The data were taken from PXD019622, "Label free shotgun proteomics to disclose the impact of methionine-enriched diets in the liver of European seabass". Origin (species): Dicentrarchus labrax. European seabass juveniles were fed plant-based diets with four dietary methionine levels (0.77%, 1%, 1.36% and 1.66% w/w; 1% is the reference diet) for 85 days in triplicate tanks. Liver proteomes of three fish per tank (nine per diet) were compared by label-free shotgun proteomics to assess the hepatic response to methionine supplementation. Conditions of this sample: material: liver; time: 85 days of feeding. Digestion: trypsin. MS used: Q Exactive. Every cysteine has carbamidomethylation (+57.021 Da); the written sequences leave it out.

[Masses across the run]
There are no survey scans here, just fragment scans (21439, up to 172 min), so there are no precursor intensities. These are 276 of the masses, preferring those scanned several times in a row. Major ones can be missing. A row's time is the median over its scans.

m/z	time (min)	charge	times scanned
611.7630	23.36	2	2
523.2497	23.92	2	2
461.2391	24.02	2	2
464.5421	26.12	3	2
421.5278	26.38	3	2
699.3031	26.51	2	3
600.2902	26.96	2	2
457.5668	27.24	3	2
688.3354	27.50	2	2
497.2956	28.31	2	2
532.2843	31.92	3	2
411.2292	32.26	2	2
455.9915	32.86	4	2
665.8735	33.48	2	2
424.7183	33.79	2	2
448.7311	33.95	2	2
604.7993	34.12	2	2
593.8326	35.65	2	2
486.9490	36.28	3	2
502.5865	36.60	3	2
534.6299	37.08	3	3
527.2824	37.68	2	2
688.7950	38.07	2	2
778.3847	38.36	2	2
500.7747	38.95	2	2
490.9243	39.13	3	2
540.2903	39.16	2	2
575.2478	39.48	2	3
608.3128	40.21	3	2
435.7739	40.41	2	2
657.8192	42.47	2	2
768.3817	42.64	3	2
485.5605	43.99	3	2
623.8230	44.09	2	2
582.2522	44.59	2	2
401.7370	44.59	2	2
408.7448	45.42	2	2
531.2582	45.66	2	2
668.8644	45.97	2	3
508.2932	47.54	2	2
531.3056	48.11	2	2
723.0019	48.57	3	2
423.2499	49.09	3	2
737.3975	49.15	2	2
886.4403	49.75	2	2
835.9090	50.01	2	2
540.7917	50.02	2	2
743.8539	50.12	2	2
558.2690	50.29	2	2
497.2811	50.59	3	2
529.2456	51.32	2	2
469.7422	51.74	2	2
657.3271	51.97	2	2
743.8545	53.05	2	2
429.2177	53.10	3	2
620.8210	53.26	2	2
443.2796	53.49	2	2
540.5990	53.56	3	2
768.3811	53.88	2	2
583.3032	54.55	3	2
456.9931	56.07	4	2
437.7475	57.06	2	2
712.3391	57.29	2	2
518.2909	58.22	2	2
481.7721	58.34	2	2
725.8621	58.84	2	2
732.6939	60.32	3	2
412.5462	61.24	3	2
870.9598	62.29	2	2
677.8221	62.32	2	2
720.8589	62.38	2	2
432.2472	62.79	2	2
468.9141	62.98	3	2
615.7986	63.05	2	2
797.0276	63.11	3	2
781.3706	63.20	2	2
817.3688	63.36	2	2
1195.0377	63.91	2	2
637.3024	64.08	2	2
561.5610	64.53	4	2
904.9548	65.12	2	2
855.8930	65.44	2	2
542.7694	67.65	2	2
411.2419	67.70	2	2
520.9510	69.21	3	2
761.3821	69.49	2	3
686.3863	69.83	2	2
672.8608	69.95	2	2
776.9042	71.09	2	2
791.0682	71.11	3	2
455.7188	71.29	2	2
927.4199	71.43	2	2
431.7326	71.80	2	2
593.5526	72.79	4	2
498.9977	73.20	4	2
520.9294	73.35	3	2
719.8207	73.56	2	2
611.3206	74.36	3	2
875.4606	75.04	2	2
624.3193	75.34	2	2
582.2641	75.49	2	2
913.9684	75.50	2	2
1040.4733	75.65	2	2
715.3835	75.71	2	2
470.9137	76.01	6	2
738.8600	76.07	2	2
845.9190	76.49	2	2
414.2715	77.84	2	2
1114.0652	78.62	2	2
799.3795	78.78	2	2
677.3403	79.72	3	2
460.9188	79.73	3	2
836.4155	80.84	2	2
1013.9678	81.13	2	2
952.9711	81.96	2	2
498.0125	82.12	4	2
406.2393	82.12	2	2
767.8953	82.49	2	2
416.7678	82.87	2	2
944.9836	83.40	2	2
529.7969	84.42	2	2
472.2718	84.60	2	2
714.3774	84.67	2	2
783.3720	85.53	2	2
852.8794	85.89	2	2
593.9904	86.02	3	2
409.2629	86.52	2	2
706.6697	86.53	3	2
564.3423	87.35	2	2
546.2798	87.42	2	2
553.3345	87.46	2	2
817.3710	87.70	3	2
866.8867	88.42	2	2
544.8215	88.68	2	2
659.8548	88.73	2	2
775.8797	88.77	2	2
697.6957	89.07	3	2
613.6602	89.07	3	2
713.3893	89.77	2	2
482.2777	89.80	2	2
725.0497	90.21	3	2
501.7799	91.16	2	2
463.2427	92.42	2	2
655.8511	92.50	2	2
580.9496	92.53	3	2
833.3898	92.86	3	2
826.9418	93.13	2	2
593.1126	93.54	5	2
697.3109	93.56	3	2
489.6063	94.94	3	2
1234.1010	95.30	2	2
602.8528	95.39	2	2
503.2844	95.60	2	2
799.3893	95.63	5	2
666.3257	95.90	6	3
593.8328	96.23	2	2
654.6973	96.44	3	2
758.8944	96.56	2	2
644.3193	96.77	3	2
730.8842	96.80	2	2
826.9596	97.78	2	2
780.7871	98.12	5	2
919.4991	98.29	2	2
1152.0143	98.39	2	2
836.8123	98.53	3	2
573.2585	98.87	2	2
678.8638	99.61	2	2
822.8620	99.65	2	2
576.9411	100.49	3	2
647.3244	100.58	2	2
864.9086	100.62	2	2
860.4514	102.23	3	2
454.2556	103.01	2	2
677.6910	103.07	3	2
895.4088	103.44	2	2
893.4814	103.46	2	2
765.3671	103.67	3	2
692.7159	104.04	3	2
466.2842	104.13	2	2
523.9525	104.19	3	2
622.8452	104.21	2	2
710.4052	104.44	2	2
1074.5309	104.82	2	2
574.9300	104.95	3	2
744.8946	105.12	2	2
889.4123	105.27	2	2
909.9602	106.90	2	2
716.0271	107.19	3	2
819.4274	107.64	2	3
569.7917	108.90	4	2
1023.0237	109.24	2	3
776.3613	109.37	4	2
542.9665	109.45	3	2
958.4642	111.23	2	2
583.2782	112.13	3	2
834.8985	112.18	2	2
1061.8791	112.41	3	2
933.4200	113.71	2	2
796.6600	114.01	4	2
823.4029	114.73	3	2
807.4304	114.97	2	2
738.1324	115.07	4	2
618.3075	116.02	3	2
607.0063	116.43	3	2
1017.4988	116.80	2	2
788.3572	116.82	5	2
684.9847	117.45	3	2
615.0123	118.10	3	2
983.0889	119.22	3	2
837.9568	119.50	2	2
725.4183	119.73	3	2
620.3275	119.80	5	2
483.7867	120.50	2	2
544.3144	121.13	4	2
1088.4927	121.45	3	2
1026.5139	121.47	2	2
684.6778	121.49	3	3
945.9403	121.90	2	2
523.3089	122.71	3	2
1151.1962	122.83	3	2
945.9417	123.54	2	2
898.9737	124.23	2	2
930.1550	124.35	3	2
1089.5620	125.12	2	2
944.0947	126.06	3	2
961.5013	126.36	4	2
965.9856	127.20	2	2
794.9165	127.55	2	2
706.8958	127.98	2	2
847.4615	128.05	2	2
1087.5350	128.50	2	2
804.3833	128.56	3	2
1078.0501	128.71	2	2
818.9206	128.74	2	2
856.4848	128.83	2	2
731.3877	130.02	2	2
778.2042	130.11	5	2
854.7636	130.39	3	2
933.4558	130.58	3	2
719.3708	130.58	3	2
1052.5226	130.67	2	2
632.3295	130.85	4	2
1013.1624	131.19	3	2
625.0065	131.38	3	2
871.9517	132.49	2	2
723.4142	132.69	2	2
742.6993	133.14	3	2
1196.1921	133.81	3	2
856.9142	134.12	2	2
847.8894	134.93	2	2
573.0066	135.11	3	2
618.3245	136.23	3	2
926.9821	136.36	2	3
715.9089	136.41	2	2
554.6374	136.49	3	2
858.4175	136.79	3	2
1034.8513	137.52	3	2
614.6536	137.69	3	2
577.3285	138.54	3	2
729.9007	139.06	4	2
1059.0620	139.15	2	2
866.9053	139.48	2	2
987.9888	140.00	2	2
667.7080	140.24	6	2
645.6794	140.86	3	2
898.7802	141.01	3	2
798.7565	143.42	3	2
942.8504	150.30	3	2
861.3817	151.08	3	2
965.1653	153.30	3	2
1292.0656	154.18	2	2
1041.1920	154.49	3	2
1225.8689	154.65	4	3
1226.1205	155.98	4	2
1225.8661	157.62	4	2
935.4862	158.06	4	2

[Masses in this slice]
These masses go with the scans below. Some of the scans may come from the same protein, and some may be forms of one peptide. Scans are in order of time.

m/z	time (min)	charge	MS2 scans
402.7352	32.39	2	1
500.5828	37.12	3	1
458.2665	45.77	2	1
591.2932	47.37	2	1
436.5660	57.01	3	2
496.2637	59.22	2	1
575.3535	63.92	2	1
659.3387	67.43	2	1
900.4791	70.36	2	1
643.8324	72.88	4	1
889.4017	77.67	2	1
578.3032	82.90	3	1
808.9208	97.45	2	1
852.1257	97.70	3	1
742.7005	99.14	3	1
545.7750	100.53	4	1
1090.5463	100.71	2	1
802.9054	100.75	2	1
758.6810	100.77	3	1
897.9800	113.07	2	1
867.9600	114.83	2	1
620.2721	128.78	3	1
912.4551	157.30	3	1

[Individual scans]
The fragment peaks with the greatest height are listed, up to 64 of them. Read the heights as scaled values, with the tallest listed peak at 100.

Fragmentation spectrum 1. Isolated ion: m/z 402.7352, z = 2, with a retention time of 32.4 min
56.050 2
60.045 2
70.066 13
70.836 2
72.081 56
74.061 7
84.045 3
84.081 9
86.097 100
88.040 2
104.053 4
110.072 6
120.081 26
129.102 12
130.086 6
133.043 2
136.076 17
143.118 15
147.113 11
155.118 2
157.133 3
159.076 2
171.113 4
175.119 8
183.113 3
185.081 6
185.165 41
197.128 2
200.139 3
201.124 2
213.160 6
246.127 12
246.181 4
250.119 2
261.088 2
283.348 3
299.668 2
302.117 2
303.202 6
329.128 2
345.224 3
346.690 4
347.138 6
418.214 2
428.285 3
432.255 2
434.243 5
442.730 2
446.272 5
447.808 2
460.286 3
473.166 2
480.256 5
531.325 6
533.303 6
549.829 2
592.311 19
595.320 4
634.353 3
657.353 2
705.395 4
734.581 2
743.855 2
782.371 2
Call: VISAMGVK
Estimated probability: 90%
Close rivals: none
Assignments: 86.10 = Imm-L/I, 72.08 = Imm-V, 185.17 = a2, 592.31 = y6, 129.10 = y1-18, 147.11 = y1, 84.08 = Imm-K-17, 347.14 = int. SAMG, 303.20 = y3, 213.16 = b2, 130.09 = y1-17, 434.24 = y4, 705.40 = y7, 246.18 = y2, 104.05 = Imm-M, 183.11 = int. IS-18, 201.12 = int. IS, 60.05 = Imm-S, 159.08 = int. SA

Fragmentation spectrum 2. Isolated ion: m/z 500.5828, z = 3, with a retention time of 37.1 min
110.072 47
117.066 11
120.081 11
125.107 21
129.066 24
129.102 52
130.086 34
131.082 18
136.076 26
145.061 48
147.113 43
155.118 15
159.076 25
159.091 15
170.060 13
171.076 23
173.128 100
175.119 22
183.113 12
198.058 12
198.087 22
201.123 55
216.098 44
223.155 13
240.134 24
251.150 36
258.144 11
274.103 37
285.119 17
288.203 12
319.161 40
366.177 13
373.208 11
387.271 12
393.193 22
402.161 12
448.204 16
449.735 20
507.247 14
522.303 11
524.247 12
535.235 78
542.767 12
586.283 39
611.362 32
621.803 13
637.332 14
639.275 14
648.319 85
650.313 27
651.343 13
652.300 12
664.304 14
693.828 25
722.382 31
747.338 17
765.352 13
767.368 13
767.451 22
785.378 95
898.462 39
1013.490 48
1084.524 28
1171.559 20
Call: LSGASADIHLSEGDK
Estimated probability: 99%
Close rivals: none
Assignments: 173.13 = a2, 785.38 = y7, 648.32 = y6, 535.24 = y5, 201.12 = b2, 129.10 = y1-18, 1013.49 = y9, 145.06 = int. SG, 110.07 = Imm-H, 216.10 = int. SGA, 147.11 = y1, 319.16 = y3, 898.46 = y8, 586.28 = y11^2+, 274.10 = int. SAD, 251.15 = int. IH, 130.09 = y1-17, 1084.52 = y10, 650.31 = y13^2+, 693.83 = y14^2+, 159.08 = int. AS, 129.07 = int. GA, 240.13 = b3-18, 198.09 = int. SGA-18, 393.19 = y7^2+, 449.74 = y8^2+, 1171.56 = y11, 131.08 = int. AS-28, 448.20 = y4, 507.25 = y9^2+, 767.37 = y7-18, 621.80 = y12^2+, 366.18 = int. DIH, 223.16 = int. IH-28, 542.77 = y10^2+, 183.11 = b2-18, 117.07 = int. SG-28, 258.14 = b3

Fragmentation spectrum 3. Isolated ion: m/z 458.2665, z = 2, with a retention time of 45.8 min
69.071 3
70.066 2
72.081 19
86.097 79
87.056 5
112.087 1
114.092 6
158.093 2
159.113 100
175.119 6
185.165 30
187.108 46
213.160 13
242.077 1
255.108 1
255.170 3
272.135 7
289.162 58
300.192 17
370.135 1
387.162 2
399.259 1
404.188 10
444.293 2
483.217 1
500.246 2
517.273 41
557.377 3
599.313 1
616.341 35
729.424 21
Call: SVIVLDNR
Estimated probability: 99%
Close rivals: none
Assignments: 159.11 = a2, 86.10 = Imm-L/I, 289.16 = y2, 187.11 = b2, 517.27 = y4, 616.34 = y5, 185.17 = int. VI-28, 729.42 = y6, 72.08 = Imm-V, 300.19 = b3, 213.16 = int. VI, 404.19 = y3, 272.14 = y2-17, 175.12 = y1, 87.06 = Imm-N, 387.16 = y3-17, 500.25 = y4-17, 158.09 = y1-17, 399.26 = b4, 112.09 = Imm-R-17, 599.31 = y5-17

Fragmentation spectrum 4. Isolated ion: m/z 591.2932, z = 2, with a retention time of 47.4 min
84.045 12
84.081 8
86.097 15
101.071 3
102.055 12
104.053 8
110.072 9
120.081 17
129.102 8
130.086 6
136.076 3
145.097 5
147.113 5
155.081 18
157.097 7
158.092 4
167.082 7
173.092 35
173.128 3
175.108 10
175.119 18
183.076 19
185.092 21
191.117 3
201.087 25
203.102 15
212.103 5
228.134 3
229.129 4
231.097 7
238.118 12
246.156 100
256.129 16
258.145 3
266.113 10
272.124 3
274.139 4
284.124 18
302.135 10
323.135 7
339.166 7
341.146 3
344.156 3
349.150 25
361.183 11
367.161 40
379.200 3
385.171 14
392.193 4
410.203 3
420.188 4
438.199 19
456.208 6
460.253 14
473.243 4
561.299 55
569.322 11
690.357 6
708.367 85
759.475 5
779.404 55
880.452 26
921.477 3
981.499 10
Call: EATTAFTVDAR
Estimated probability: 99%
Close rivals: none
Assignments: 246.16 = y2, 708.37 = y6, 779.40 = y7, 561.30 = y5, 173.09 = a2, 880.45 = y8, 201.09 = b2, 185.09 = int. TT-18, 183.08 = b2-18, 175.12 = y1, 284.12 = b3-18, 120.08 = Imm-F, 203.10 = int. TT, 385.17 = b4-18, 460.25 = y4, 102.06 = a1, 84.05 = Imm-E-18, 361.18 = y3, 302.14 = b3, 981.50 = y9, 175.11 = int. TT-28, 690.36 = y6-18, 456.21 = b5-18, 274.14 = a3, 158.09 = y1-17, 229.13 = y2-17, 344.16 = y3-17

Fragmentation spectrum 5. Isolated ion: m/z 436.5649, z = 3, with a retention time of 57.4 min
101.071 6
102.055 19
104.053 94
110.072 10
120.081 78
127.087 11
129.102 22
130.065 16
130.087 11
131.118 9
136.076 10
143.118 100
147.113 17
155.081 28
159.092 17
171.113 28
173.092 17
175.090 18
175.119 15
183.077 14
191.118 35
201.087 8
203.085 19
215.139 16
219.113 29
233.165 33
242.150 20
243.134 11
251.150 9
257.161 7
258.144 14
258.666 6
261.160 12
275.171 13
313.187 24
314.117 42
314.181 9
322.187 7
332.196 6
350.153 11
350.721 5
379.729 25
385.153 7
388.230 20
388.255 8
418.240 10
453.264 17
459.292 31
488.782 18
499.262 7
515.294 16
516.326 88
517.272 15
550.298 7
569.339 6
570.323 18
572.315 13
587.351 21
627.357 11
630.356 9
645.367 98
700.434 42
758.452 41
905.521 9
Call: EAMAFLEGGVRK
Estimated probability: 99%
Close rivals: none
Assignments: 645.37 = y6, 104.05 = Imm-M, 516.33 = y5, 120.08 = Imm-F, 314.12 = b3-18, 758.45 = y7, 191.12 = int. AF-28, 233.17 = int. FL-28, 219.11 = int. AF, 379.73 = y7^2+, 129.10 = y1-18, 203.09 = int. AM, 102.06 = a1, 175.09 = int. AM-28, 488.78 = y9^2+, 147.11 = y1, 453.26 = y8^2+, 173.09 = a2, 215.14 = int. LE-28, 183.08 = b2-18, 261.16 = int. FL, 243.13 = int. LE, 350.15 = int. MAF, 130.09 = y1-17, 627.36 = y6-18, 905.52 = y8, 314.18 = y6-18^2+, 201.09 = b2, 385.15 = b4-18, 258.67 = y5^2+, 332.20 = int. AFL

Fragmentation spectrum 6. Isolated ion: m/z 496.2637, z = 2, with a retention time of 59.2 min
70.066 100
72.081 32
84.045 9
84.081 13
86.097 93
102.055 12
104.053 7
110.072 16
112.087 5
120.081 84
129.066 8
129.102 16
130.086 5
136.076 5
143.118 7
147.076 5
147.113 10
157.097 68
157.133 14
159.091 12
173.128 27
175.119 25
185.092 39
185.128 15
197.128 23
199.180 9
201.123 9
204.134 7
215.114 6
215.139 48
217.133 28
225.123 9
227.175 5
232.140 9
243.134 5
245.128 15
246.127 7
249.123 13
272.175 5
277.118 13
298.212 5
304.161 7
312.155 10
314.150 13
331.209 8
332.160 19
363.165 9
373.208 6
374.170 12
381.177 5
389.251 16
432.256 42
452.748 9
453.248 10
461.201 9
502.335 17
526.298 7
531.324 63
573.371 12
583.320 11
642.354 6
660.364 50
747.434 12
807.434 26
Call: SPFEVTVGR
Estimated probability: 99%
Close rivals: none
Assignments: 70.07 = Imm-P, 120.08 = Imm-F, 157.10 = a2, 531.32 = y5, 660.36 = y6, 432.26 = y4, 185.09 = b2, 72.08 = Imm-V, 217.13 = int. PF-28, 173.13 = int. VT-28, 807.43 = y7, 175.12 = y1, 332.16 = b3, 245.13 = int. PF, 249.12 = int. FE-28, 314.15 = b3-18, 277.12 = int. FE, 102.06 = Imm-E, 374.17 = int. PFE, 453.25 = y8^2+ M+1, 461.20 = b4, 232.14 = y2, 84.05 = Imm-E-18, 201.12 = int. VT, 452.75 = y8^2+, 331.21 = y3, 642.35 = y6-18, 215.11 = y2-17, 112.09 = Imm-R-17
Probably co-isolated: ELSSALTIR, 2+, precursor 495.28. Ions: 243.13 = b2, 389.25 = y3, 502.34 = y4, 573.37 = y5, 747.43 = y7

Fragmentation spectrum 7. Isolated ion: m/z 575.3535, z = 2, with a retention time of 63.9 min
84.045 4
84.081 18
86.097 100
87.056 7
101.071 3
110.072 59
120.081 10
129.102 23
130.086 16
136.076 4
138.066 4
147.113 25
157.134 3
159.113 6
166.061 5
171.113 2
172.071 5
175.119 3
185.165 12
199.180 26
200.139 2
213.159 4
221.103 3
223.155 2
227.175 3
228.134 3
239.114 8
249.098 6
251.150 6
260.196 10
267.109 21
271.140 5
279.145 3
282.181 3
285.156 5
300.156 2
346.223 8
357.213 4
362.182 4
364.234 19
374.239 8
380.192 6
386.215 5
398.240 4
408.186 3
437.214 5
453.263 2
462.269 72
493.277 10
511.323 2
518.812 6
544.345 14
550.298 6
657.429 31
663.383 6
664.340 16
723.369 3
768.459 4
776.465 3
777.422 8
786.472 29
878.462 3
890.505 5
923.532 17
Call: LIHELGLNLK
Estimated probability: 99%
Close rivals: none
Assignments: 86.10 = Imm-L/I, 462.27 = y8^2+, 110.07 = Imm-H, 657.43 = y6, 786.47 = y7, 199.18 = a2, 147.11 = y1, 129.10 = y1-18, 267.11 = int. HE, 364.23 = b3, 84.08 = Imm-K-17, 923.53 = y8, 130.09 = y1-17, 544.35 = y5, 493.28 = b4, 260.20 = y2, 374.24 = y3, 346.22 = b3-18, 239.11 = int. HE-28, 87.06 = Imm-N, 380.19 = int. IHE, 518.81 = y9^2+, 249.10 = int. HE-18, 251.15 = int. IH, 663.38 = b6, 890.51 = b8, 285.16 = int. GLN, 437.21 = int. HELG, 362.18 = int. IHE-18, 84.05 = Imm-E-18, 398.24 = int. LGLN, 357.21 = y3-17, 768.46 = y7-18, 776.47 = b7, 227.18 = b2, 228.13 = int. LN, 200.14 = int. LN-28, 453.26 = y8-18^2+, 171.11 = int. LG, 223.16 = int. IH-28, 300.16 = int. ELG

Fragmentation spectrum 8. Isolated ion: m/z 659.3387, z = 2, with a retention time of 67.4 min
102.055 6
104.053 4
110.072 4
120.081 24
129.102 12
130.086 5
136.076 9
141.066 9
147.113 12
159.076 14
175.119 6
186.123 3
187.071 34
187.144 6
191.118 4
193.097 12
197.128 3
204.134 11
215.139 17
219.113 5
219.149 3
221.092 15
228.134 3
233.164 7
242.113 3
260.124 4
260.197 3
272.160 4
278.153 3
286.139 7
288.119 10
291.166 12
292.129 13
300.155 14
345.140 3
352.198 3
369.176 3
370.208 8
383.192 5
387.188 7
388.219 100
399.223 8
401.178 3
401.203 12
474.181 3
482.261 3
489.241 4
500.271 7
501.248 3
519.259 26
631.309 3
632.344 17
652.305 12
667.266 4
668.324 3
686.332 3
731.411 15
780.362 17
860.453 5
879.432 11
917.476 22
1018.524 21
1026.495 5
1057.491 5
Call: GEITGEVLMPSGK
Estimated probability: 99%
Close rivals: none
Assignments: 388.22 = y4, 187.07 = b2, 519.26 = y5, 917.48 = y9, 1018.52 = y10, 632.34 = y6, 215.14 = int. IT, 731.41 = y7, 300.16 = b3, 159.08 = a2, 401.20 = b4, 129.10 = y1-18, 291.17 = y3, 147.11 = y1, 204.13 = y2, 288.12 = int. TGE, 370.21 = y4-18, 399.22 = int. GEVL, 387.19 = int. TGEV, 286.14 = int. GEV, 102.06 = Imm-E, 187.14 = int. IT-28, 860.45 = y8, 130.09 = y1-17, 383.19 = b4-18, 104.05 = Imm-M, 272.16 = a3, 501.25 = y5-18, 686.33 = b7, 186.12 = y2-18, 197.13 = int. IT-18, 668.32 = b7-18, 242.11 = int. PSG

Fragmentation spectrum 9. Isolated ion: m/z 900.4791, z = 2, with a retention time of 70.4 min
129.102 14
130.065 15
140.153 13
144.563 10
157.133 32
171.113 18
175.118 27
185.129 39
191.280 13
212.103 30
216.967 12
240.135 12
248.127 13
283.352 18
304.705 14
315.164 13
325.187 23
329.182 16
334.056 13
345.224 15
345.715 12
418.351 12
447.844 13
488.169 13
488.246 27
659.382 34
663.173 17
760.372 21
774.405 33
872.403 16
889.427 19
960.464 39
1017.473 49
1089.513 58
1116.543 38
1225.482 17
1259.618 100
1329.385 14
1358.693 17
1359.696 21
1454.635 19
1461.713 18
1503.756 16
Call: AILGSVGIEADDERLNK
Estimated probability: 99%
Close rivals: none
Assignments: 1259.62 = y11, 1089.51 = y9, 960.46 = y8, 185.13 = b2, 659.38 = y5, 774.41 = y6, 157.13 = a2, 1359.70 = y12 M+1, 889.43 = y7, 1358.69 = y12, 872.40 = y7-17, 129.10 = y1-18
Probably co-isolated: IMDPNIVGAEHYDVAR, 2+, precursor 900.44. Ions: 175.12 = y1, 345.22 = y3, 760.37 = y6, 1017.47 = y9, 1116.54 = y10

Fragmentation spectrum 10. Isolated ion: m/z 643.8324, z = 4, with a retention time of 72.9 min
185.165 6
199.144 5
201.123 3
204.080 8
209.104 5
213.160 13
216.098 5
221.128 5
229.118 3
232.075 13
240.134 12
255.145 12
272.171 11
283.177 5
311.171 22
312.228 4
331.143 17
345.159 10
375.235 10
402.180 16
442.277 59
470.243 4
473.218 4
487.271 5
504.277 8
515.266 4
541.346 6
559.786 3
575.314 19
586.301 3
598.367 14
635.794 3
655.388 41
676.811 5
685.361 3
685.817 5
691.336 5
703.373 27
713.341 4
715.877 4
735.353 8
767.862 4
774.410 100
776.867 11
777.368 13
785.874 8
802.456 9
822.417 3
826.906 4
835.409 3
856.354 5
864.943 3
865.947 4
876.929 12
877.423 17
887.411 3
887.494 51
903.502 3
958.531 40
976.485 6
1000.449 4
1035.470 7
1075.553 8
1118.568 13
Call: CTYRPTQAGPHTVTVTFGGVGIPR
Estimated probability: 90%
Close rivals: none
Assignments: 442.28 = y4, 655.39 = y7, 331.14 = b5-17^2+, 877.42 = b16-17^2+, 598.37 = y6, 777.37 = b14-17^2+, 255.15 = y2-17, 876.93 = b16-18^2+, 776.87 = b14-18^2+, 272.17 = y2, 802.46 = y8, 785.87 = b14^2+, 735.35 = b13^2+, 1035.47 = b9, 541.35 = y5, 685.82 = b12^2+, 676.81 = b12-18^2+, 903.50 = y9, 835.41 = b15^2+

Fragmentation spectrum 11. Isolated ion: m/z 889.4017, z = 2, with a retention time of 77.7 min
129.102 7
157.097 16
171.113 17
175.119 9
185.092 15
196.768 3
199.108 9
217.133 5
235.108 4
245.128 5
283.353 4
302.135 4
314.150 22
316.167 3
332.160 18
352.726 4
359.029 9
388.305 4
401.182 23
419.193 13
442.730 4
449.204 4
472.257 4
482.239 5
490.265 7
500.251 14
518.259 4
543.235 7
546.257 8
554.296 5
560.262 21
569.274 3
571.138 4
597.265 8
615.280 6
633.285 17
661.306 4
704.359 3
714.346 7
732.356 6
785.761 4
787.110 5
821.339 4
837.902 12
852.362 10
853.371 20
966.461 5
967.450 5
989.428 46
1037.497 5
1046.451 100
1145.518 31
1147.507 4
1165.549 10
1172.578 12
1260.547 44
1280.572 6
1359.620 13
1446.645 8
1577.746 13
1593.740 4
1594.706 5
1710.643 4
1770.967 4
Call: SPFSVDVGPACTPGACR
Estimated probability: 99%
Close rivals: none
Assignments: 1046.45 = y10, 989.43 = y9, 1260.55 = y12, 1145.52 = y11, 401.18 = b4-18, 314.15 = b3-18, 560.26 = y5, 332.16 = b3, 633.29 = b6, 171.11 = int. TP-28, 157.10 = a2, 185.09 = b2, 500.25 = b5-18, 419.19 = b4, 1359.62 = y13, 175.12 = y1, 199.11 = int. TP, 1446.65 = y14, 546.26 = int. PFSVD, 543.24 = y5-17, 714.35 = b7-18, 490.27 = a5, 732.36 = b7, 615.28 = b6-18, 217.13 = int. PF-28, 245.13 = int. PF, 661.31 = y6, 449.20 = int. FSVD, 518.26 = b5, 235.11 = int. FS, 302.14 = int. SVD, 821.34 = y7, 704.36 = a7

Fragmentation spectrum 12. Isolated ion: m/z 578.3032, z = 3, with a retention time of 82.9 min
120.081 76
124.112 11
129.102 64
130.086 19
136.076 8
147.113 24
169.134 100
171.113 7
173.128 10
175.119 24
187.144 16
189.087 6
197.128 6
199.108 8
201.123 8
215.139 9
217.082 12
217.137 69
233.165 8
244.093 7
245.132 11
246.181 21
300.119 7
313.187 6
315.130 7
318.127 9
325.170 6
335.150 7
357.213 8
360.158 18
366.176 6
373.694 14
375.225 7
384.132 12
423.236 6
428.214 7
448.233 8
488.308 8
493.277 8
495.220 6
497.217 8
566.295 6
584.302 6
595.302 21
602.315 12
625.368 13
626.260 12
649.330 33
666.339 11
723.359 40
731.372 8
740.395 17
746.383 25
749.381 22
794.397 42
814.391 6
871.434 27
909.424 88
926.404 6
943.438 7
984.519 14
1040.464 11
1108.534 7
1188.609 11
Call: KSETVGFIMDHLEVK
Estimated probability: 99%
Close rivals: none
Assignments: 120.08 = Imm-F, 129.10 = y1-18, 794.40 = y14-17^2+, 871.43 = y7, 147.11 = y1, 749.38 = b7, 246.18 = y2, 130.09 = y1-17, 360.16 = int. IMD, 740.40 = y6, 984.52 = y8, 625.37 = y5, 602.32 = b6, 384.13 = int. MDH, 1188.61 = y10, 731.37 = b7-18, 199.11 = b2-17, 357.21 = y3-18, 497.22 = int. IMDH, 488.31 = y4, 375.23 = y3, 1108.53 = b10, 428.21 = b4-18, 566.30 = y9^2+, 366.18 = int. DHL, 584.30 = b6-18, 495.22 = int. DHLE, 313.19 = y5^2+

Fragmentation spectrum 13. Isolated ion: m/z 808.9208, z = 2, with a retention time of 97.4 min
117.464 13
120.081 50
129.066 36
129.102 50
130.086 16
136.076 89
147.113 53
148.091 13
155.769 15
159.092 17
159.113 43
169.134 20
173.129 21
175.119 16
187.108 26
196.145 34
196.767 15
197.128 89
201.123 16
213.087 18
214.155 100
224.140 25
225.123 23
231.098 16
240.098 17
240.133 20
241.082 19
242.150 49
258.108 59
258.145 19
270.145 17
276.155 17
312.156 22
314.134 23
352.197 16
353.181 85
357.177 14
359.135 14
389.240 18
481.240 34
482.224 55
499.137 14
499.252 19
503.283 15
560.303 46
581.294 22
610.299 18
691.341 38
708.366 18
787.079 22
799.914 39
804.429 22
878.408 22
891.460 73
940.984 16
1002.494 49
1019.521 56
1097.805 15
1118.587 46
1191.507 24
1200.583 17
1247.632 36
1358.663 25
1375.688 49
Call: QIQEVQSLMGNLEK
Estimated probability: 99%
Close rivals: none
Assignments: 214.16 = a2, 353.18 = b3-17, 891.46 = y8, 258.11 = int. QE, 1019.52 = y9, 482.22 = b4-17, 147.11 = y1, 129.10 = y1-18, 1375.69 = y12, 1002.49 = y9-17, 242.15 = b2, 560.30 = y5, 1118.59 = y10, 799.91 = prec-18^2+, 691.34 = y6, 1247.63 = y11, 481.24 = b4-18, 1358.66 = y12-17, 224.14 = b2-18, 225.12 = b2-17, 804.43 = y7, 581.29 = b5-17, 173.13 = int. SL-28, 499.25 = b4, 258.15 = y2-18, 389.24 = y3, 708.37 = b6-18, 276.16 = y2, 240.10 = int. QE-18, 201.12 = int. SL, 130.09 = y1-17, 352.20 = b3-18, 503.28 = y4, 357.18 = int. QEV

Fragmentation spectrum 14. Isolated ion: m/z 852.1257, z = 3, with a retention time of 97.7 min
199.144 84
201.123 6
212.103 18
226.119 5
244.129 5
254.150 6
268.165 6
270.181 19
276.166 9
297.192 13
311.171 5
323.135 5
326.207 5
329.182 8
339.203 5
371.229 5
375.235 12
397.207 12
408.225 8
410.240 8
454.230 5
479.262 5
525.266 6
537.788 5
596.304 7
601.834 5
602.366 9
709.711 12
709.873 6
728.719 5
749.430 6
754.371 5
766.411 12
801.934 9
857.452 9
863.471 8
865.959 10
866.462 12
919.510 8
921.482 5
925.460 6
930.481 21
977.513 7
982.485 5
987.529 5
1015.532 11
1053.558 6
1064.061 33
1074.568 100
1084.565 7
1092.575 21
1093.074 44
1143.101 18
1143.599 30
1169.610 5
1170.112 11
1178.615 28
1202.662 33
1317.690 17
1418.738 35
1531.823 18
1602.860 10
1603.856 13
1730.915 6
Call: VVATGPGLEQALTDKPNNFNIVTR
Estimated probability: 99%
Close rivals: none
Assignments: 1074.57 = y9, 199.14 = b2, 1093.07 = y20^2+ M+1, 1418.74 = y12, 1202.66 = y10, 1064.06 = y19^2+, 1143.60 = y21^2+ M+1, 1178.62 = y22^2+, 1092.58 = y20^2+, 930.48 = y16^2+, 270.18 = b3, 1143.10 = y21^2+, 1531.82 = y13, 212.10 = int. PN, 1317.69 = y11, 1603.86 = y14 M+1, 866.46 = y15^2+ M+1, 375.24 = y3, 397.21 = int. PGLE, 766.41 = y13^2+, 1170.11 = y22-17^2+, 1015.53 = y18^2+, 865.96 = y15^2+, 1602.86 = y14, 801.93 = y14^2+, 857.45 = y15-17^2+, 276.17 = y2, 602.37 = y5, 863.47 = y7, 329.18 = int. VATG, 410.24 = b5-18, 596.30 = int. PGLEQA, 977.51 = y8, 525.27 = int. PGLEQ, 709.87 = y12^2+, 1730.92 = y15, 268.17 = int. PGL, 201.12 = int. VT, 749.43 = y6, 371.23 = b4, 1169.61 = y22-18^2+, 601.83 = y10^2+, 537.79 = y9^2+, 921.48 = y16-18^2+, 244.13 = int. DK

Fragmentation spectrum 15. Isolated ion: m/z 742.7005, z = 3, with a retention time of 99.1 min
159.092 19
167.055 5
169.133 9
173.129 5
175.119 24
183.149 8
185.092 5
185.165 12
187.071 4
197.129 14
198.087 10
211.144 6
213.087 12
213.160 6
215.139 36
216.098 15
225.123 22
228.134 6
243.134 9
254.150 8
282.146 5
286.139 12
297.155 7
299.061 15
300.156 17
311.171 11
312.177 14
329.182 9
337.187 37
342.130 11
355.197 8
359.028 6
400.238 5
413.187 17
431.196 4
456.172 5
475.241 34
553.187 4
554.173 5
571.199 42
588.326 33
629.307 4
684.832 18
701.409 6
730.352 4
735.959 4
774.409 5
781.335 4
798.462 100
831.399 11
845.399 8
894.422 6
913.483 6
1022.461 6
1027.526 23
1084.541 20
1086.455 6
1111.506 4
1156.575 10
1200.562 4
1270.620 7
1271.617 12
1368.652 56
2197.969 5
Call: ELGMLNTVPDENDPIIYHR
Estimated probability: 99%
Close rivals: none
Assignments: 798.46 = y6, 1368.65 = y11, 571.20 = int. PDEND, 215.14 = a2, 475.24 = y3, 588.33 = y4, 175.12 = y1, 1027.53 = y8, 225.12 = b2-18, 684.83 = y11^2+, 300.16 = b3, 413.19 = b4-18, 216.10 = int. NT, 312.18 = y2, 197.13 = int. VP, 213.09 = int. PD, 342.13 = int. PDE, 311.17 = int. LNT-18, 1156.58 = y9, 198.09 = int. NT-18, 329.18 = int. LNT, 243.13 = b2, 169.13 = int. VP-28, 183.15 = int. PI-28, 228.13 = int. LN, 913.48 = y7, 701.41 = y5, 211.14 = int. PI, 456.17 = int. PDEN, 282.15 = b3-18, 185.09 = int. PD-28, 431.20 = b4

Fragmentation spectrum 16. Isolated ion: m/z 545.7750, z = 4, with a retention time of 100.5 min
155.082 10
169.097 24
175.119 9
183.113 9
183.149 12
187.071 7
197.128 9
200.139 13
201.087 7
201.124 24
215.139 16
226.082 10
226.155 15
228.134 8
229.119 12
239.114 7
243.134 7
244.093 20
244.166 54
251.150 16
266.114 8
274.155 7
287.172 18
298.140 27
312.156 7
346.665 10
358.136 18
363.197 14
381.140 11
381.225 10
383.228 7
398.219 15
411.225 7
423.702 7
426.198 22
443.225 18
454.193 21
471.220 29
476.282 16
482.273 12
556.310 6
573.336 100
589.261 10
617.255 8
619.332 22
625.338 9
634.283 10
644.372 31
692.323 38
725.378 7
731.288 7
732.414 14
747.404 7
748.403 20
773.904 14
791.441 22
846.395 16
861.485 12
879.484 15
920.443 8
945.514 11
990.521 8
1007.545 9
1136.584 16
Call: GGENIYPAEIEQFLHTHPK
Estimated probability: 99%
Close rivals: none
Assignments: 244.17 = y2, 471.22 = b5, 298.14 = int. PAE, 619.33 = y5, 454.19 = b5-17, 244.09 = b3, 443.23 = a5, 358.14 = b4, 1136.58 = y9, 226.16 = y2-18, 879.48 = y7, 398.22 = int. FLH, 732.41 = y6, 773.90 = y13^2+, 482.27 = y4, 634.28 = b6, 226.08 = b3-18, 381.23 = y3, 625.34 = y10^2+, 1007.55 = y8, 617.26 = b6-17, 990.52 = y8-17, 725.38 = y12^2+, 411.23 = int. PAEI

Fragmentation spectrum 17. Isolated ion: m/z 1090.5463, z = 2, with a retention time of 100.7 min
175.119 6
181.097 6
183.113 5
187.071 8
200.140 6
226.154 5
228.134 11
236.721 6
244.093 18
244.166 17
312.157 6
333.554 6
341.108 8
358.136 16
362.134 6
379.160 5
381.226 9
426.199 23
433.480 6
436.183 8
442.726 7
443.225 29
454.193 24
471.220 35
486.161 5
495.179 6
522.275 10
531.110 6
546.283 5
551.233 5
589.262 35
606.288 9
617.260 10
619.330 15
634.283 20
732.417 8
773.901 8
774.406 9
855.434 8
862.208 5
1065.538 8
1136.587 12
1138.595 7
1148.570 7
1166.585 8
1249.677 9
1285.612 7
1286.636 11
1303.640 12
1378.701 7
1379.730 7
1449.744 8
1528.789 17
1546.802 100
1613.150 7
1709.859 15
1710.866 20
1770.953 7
The same neutral mass as scan 16, in a different charge state and at about the same time. Recurring here: that scan's b5, b6, y2, y3, y5, y6, y9 and y13^2+.
Call: GGENIYPAEIEQFLHTHPK
Estimated probability: 99%
Close rivals: none
Assignments: 1546.80 = y13, 471.22 = b5, 443.23 = a5, 454.19 = b5-17, 1710.87 = y14 M+1, 634.28 = b6, 244.09 = b3, 244.17 = y2, 1528.79 = y13-18, 358.14 = b4, 1709.86 = y14, 619.33 = y5, 1136.59 = y9, 228.13 = int. NI, 617.26 = b6-17, 381.23 = y3, 606.29 = a6, 774.41 = y13^2+ M+1, 1249.68 = y10, 1449.74 = y12, 187.07 = int. GE, 773.90 = y13^2+, 855.43 = y14^2+, 341.11 = b4-17, 732.42 = y6, 1378.70 = y11, 200.14 = int. NI-28, 226.15 = y2-18

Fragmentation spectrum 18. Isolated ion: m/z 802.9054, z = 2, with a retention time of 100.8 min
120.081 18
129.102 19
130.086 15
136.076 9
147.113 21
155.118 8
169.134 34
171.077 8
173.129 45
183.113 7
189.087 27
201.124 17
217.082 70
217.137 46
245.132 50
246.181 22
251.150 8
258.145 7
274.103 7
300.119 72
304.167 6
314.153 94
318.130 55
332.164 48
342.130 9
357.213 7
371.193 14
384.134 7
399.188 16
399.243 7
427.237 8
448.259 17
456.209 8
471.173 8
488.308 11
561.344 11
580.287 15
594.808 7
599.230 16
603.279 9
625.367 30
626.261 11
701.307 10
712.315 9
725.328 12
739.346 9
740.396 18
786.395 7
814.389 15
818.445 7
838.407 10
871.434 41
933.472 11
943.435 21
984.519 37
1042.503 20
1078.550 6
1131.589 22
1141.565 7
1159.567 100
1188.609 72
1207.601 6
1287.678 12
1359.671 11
Relative to scan 12, this peptide measures about 128.09 Da lighter. Shared peaks include that scan's y1, y2, y4, y5, y6, y7, y8 and y10.
Call: SETVGFIMDHLEVK
Estimated probability: 99%
Close rivals: none
Assignments: 300.12 = b3-18, 1188.61 = y10, 217.08 = b2, 318.13 = b3, 245.13 = int. IM, 217.14 = int. IM-28, 173.13 = int. TV-28, 871.43 = y7, 984.52 = y8, 625.37 = y5, 189.09 = a2, 1131.59 = y9, 246.18 = y2, 147.11 = y1, 129.10 = y1-18, 740.40 = y6, 120.08 = Imm-F, 201.12 = int. TV, 399.19 = b4-18, 130.09 = y1-17, 1287.68 = y11, 488.31 = y4, 603.28 = b6-18, 456.21 = b5-18, 251.15 = int. HL, 594.81 = y10^2+, 357.21 = y3-18, 384.13 = int. MDH, 258.15 = int. TVG, 183.11 = int. TV-18, 304.17 = int. VGF

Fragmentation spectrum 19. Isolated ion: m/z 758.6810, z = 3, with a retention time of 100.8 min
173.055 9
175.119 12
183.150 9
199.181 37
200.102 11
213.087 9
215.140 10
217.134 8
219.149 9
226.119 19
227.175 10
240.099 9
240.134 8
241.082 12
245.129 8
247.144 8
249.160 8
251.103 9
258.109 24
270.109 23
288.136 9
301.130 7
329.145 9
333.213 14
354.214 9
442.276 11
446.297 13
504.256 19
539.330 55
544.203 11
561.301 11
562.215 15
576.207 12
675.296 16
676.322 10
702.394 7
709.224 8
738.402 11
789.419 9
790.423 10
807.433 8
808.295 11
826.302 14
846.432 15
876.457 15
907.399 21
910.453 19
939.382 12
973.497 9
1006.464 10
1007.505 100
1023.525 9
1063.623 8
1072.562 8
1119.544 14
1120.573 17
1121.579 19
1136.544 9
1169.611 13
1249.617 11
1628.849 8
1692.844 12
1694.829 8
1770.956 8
Call: DGSCGVSYIAQEPGDYEISVK
Estimated probability: 99%
Close rivals: none
Assignments: 1007.51 = y9, 270.11 = int. PGD, 504.26 = y9^2+, 910.45 = y8, 675.30 = int. PGDYEI, 562.22 = int. PGDYE, 826.30 = b8, 333.21 = y3, 446.30 = y4, 576.21 = b6, 939.38 = b9, 738.40 = y6, 808.30 = b8-18, 215.14 = y4-17^2+, 173.06 = b2, 1136.54 = y10, 329.15 = int. AQE

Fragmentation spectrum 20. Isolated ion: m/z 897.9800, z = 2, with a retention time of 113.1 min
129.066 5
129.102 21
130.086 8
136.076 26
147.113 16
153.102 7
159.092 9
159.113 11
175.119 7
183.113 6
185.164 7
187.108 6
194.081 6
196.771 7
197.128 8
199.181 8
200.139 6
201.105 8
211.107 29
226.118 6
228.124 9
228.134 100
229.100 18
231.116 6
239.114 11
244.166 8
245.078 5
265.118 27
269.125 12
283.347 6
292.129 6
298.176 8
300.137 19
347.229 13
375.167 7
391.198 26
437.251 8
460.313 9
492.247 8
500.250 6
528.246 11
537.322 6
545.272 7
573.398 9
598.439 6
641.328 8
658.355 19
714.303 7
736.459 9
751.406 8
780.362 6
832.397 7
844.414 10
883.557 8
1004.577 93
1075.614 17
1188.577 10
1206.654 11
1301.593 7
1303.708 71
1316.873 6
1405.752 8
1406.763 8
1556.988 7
Call: VQYTPMAPGNYLISIK
Estimated probability: 99%
Close rivals: none
Assignments: 228.13 = b2, 1004.58 = y9, 1303.71 = y12, 211.11 = b2-17, 265.12 = int. YT, 391.20 = b3, 136.08 = Imm-Y, 129.10 = y1-18, 300.14 = int. PMA, 658.36 = int. PGNYLI, 229.10 = int. PM, 1075.61 = y10, 147.11 = y1, 347.23 = y3, 269.13 = int. PGN, 1206.65 = y11, 736.46 = y6, 460.31 = y4, 573.40 = y5, 492.25 = b4, 201.11 = int. PM-28, 130.09 = y1-17, 545.27 = int. PGNYL, 200.14 = a2, 226.12 = int. APG, 292.13 = int. QY

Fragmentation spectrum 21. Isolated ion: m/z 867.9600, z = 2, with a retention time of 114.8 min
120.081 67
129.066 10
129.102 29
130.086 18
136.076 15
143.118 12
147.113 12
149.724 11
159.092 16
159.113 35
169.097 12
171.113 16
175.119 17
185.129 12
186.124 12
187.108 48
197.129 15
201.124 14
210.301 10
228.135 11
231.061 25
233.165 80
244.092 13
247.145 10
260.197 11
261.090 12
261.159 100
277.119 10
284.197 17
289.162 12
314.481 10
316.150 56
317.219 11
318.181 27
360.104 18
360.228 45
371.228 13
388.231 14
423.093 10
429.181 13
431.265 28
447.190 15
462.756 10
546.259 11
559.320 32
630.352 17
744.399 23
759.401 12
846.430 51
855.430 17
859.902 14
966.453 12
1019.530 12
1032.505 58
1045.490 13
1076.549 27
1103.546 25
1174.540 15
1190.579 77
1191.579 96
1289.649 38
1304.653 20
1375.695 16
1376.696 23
Call: unknown

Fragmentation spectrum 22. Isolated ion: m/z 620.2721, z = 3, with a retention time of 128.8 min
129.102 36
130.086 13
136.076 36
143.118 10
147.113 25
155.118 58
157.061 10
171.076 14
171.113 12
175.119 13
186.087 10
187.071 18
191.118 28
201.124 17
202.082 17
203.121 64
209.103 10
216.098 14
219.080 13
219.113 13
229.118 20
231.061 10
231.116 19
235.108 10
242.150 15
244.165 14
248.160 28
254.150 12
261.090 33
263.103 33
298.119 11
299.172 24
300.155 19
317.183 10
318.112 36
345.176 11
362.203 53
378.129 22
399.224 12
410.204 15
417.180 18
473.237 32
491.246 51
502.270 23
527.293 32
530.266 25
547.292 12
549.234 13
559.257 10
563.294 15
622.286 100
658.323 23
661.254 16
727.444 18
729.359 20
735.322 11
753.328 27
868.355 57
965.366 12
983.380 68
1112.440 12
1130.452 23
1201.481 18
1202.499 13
Call: VMEGLQAFDDMMENTK
Estimated probability: 99%
Close rivals: none
Assignments: 622.29 = y5, 983.38 = y8, 203.12 = a2, 868.36 = y7, 362.20 = y3, 491.25 = y4, 318.11 = int. MEG, 129.10 = y1-18, 261.09 = int. ME, 263.10 = int. FD, 473.24 = y4-18, 191.12 = int. AF-28, 248.16 = y2, 753.33 = y6, 147.11 = y1, 530.27 = b5, 299.17 = int. GLQ, 658.32 = b6, 1130.45 = y9, 502.27 = a5, 378.13 = int. FDD, 729.36 = b7, 300.16 = int. EGL, 231.12 = b2, 417.18 = b4, 187.07 = int. EG, 1201.48 = y10, 242.15 = int. LQ, 216.10 = int. NT, 130.09 = y1-17, 219.11 = int. AF, 965.37 = y8-18, 171.11 = int. GL, 1112.44 = y9-18, 735.32 = y6-18, 345.18 = y3-17, 231.06 = int. DD, 143.12 = int. GL-28, 235.11 = int. FD-28

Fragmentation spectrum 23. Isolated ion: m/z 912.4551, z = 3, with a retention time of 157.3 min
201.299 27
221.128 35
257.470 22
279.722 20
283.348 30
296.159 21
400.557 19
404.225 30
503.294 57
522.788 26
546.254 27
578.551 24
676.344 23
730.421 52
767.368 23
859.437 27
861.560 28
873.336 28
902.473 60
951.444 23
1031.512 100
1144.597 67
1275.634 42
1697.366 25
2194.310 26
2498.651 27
Call: TFDSLIQEALDNLMLEGDNIVSAAR
Estimated probability: 90%
Close rivals: none
Assignments: 1031.51 = y10, 1144.60 = y11, 902.47 = y9, 503.29 = y5, 730.42 = y7, 1275.63 = y12, 221.13 = a2, 404.23 = y4, 546.25 = b5-18

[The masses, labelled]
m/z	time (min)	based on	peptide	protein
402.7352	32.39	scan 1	VISAMGVK	a variant or close relative of acsf2
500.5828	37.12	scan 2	LSGASADIHLSEGDK	ethe1
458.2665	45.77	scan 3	SVIVLDNR	acsf2
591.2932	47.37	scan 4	EATTAFTVDAR	flnbl
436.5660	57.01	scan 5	EAMAFLEGGVRK	acsf2
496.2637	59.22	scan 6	SPFEVTVGR	flnbl
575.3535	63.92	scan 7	LIHELGLNLK	ethe1
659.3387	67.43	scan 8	GEITGEVLMPSGK	flnbl
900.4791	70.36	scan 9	AILGSVGIEADDERLNK	RLA2
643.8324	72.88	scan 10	CTYRPTQAGPHTVTVTFGGVGIPR	flnbl
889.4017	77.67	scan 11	SPFSVDVGPACTPGACR	flnbl
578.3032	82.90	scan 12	KSETVGFIMDHLEVK	acsf2
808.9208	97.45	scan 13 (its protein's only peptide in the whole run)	QIQEVQSLMGNLEK	gosr2 (rests on one peptide)
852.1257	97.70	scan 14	VVATGPGLEQALTDKPNNFNIVTR	flnbl
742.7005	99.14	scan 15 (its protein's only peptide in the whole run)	ELGMLNTVPDENDPIIYHR	tmem266 (rests on one peptide)
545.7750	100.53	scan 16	GGENIYPAEIEQFLHTHPK	acsf2
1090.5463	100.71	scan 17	GGENIYPAEIEQFLHTHPK	acsf2
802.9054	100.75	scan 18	SETVGFIMDHLEVK	acsf2
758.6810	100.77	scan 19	DGSCGVSYIAQEPGDYEISVK	flnbl
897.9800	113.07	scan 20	VQYTPMAPGNYLISIK	flnbl
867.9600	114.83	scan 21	unlabelled	-
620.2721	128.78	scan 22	VMEGLQAFDDMMENTK	ptgesl
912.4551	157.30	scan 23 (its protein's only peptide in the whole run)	TFDSLIQEALDNLMLEGDNIVSAAR	exoc7 (rests on one peptide)

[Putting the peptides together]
- Scans 1, 3, 5, 12, 16, 17 and 18: 6 peptides of Medium-chain acyl-CoA ligase ACSF2, mitochondrial (acsf2, A0A8C4DFY0) or of its close relatives.
- Scans 2 and 7: 2 peptides of Persulfide dioxygenase ETHE1, mitochondrial (ethe1, A0A8P4KDW4). These scans cover residues 107-116 and 148-162 of its 295 residues.
- Scans 4, 6, 8, 10, 11, 14, 19 and 20: 8 peptides of Filamin B (flnbl, A0A8C4ELE5). These scans cover residues 415-455, 536-544, 1253-1263, 1338-1361, 1769-1781, 2256-2276 and 2451-2466 of its 2615 residues.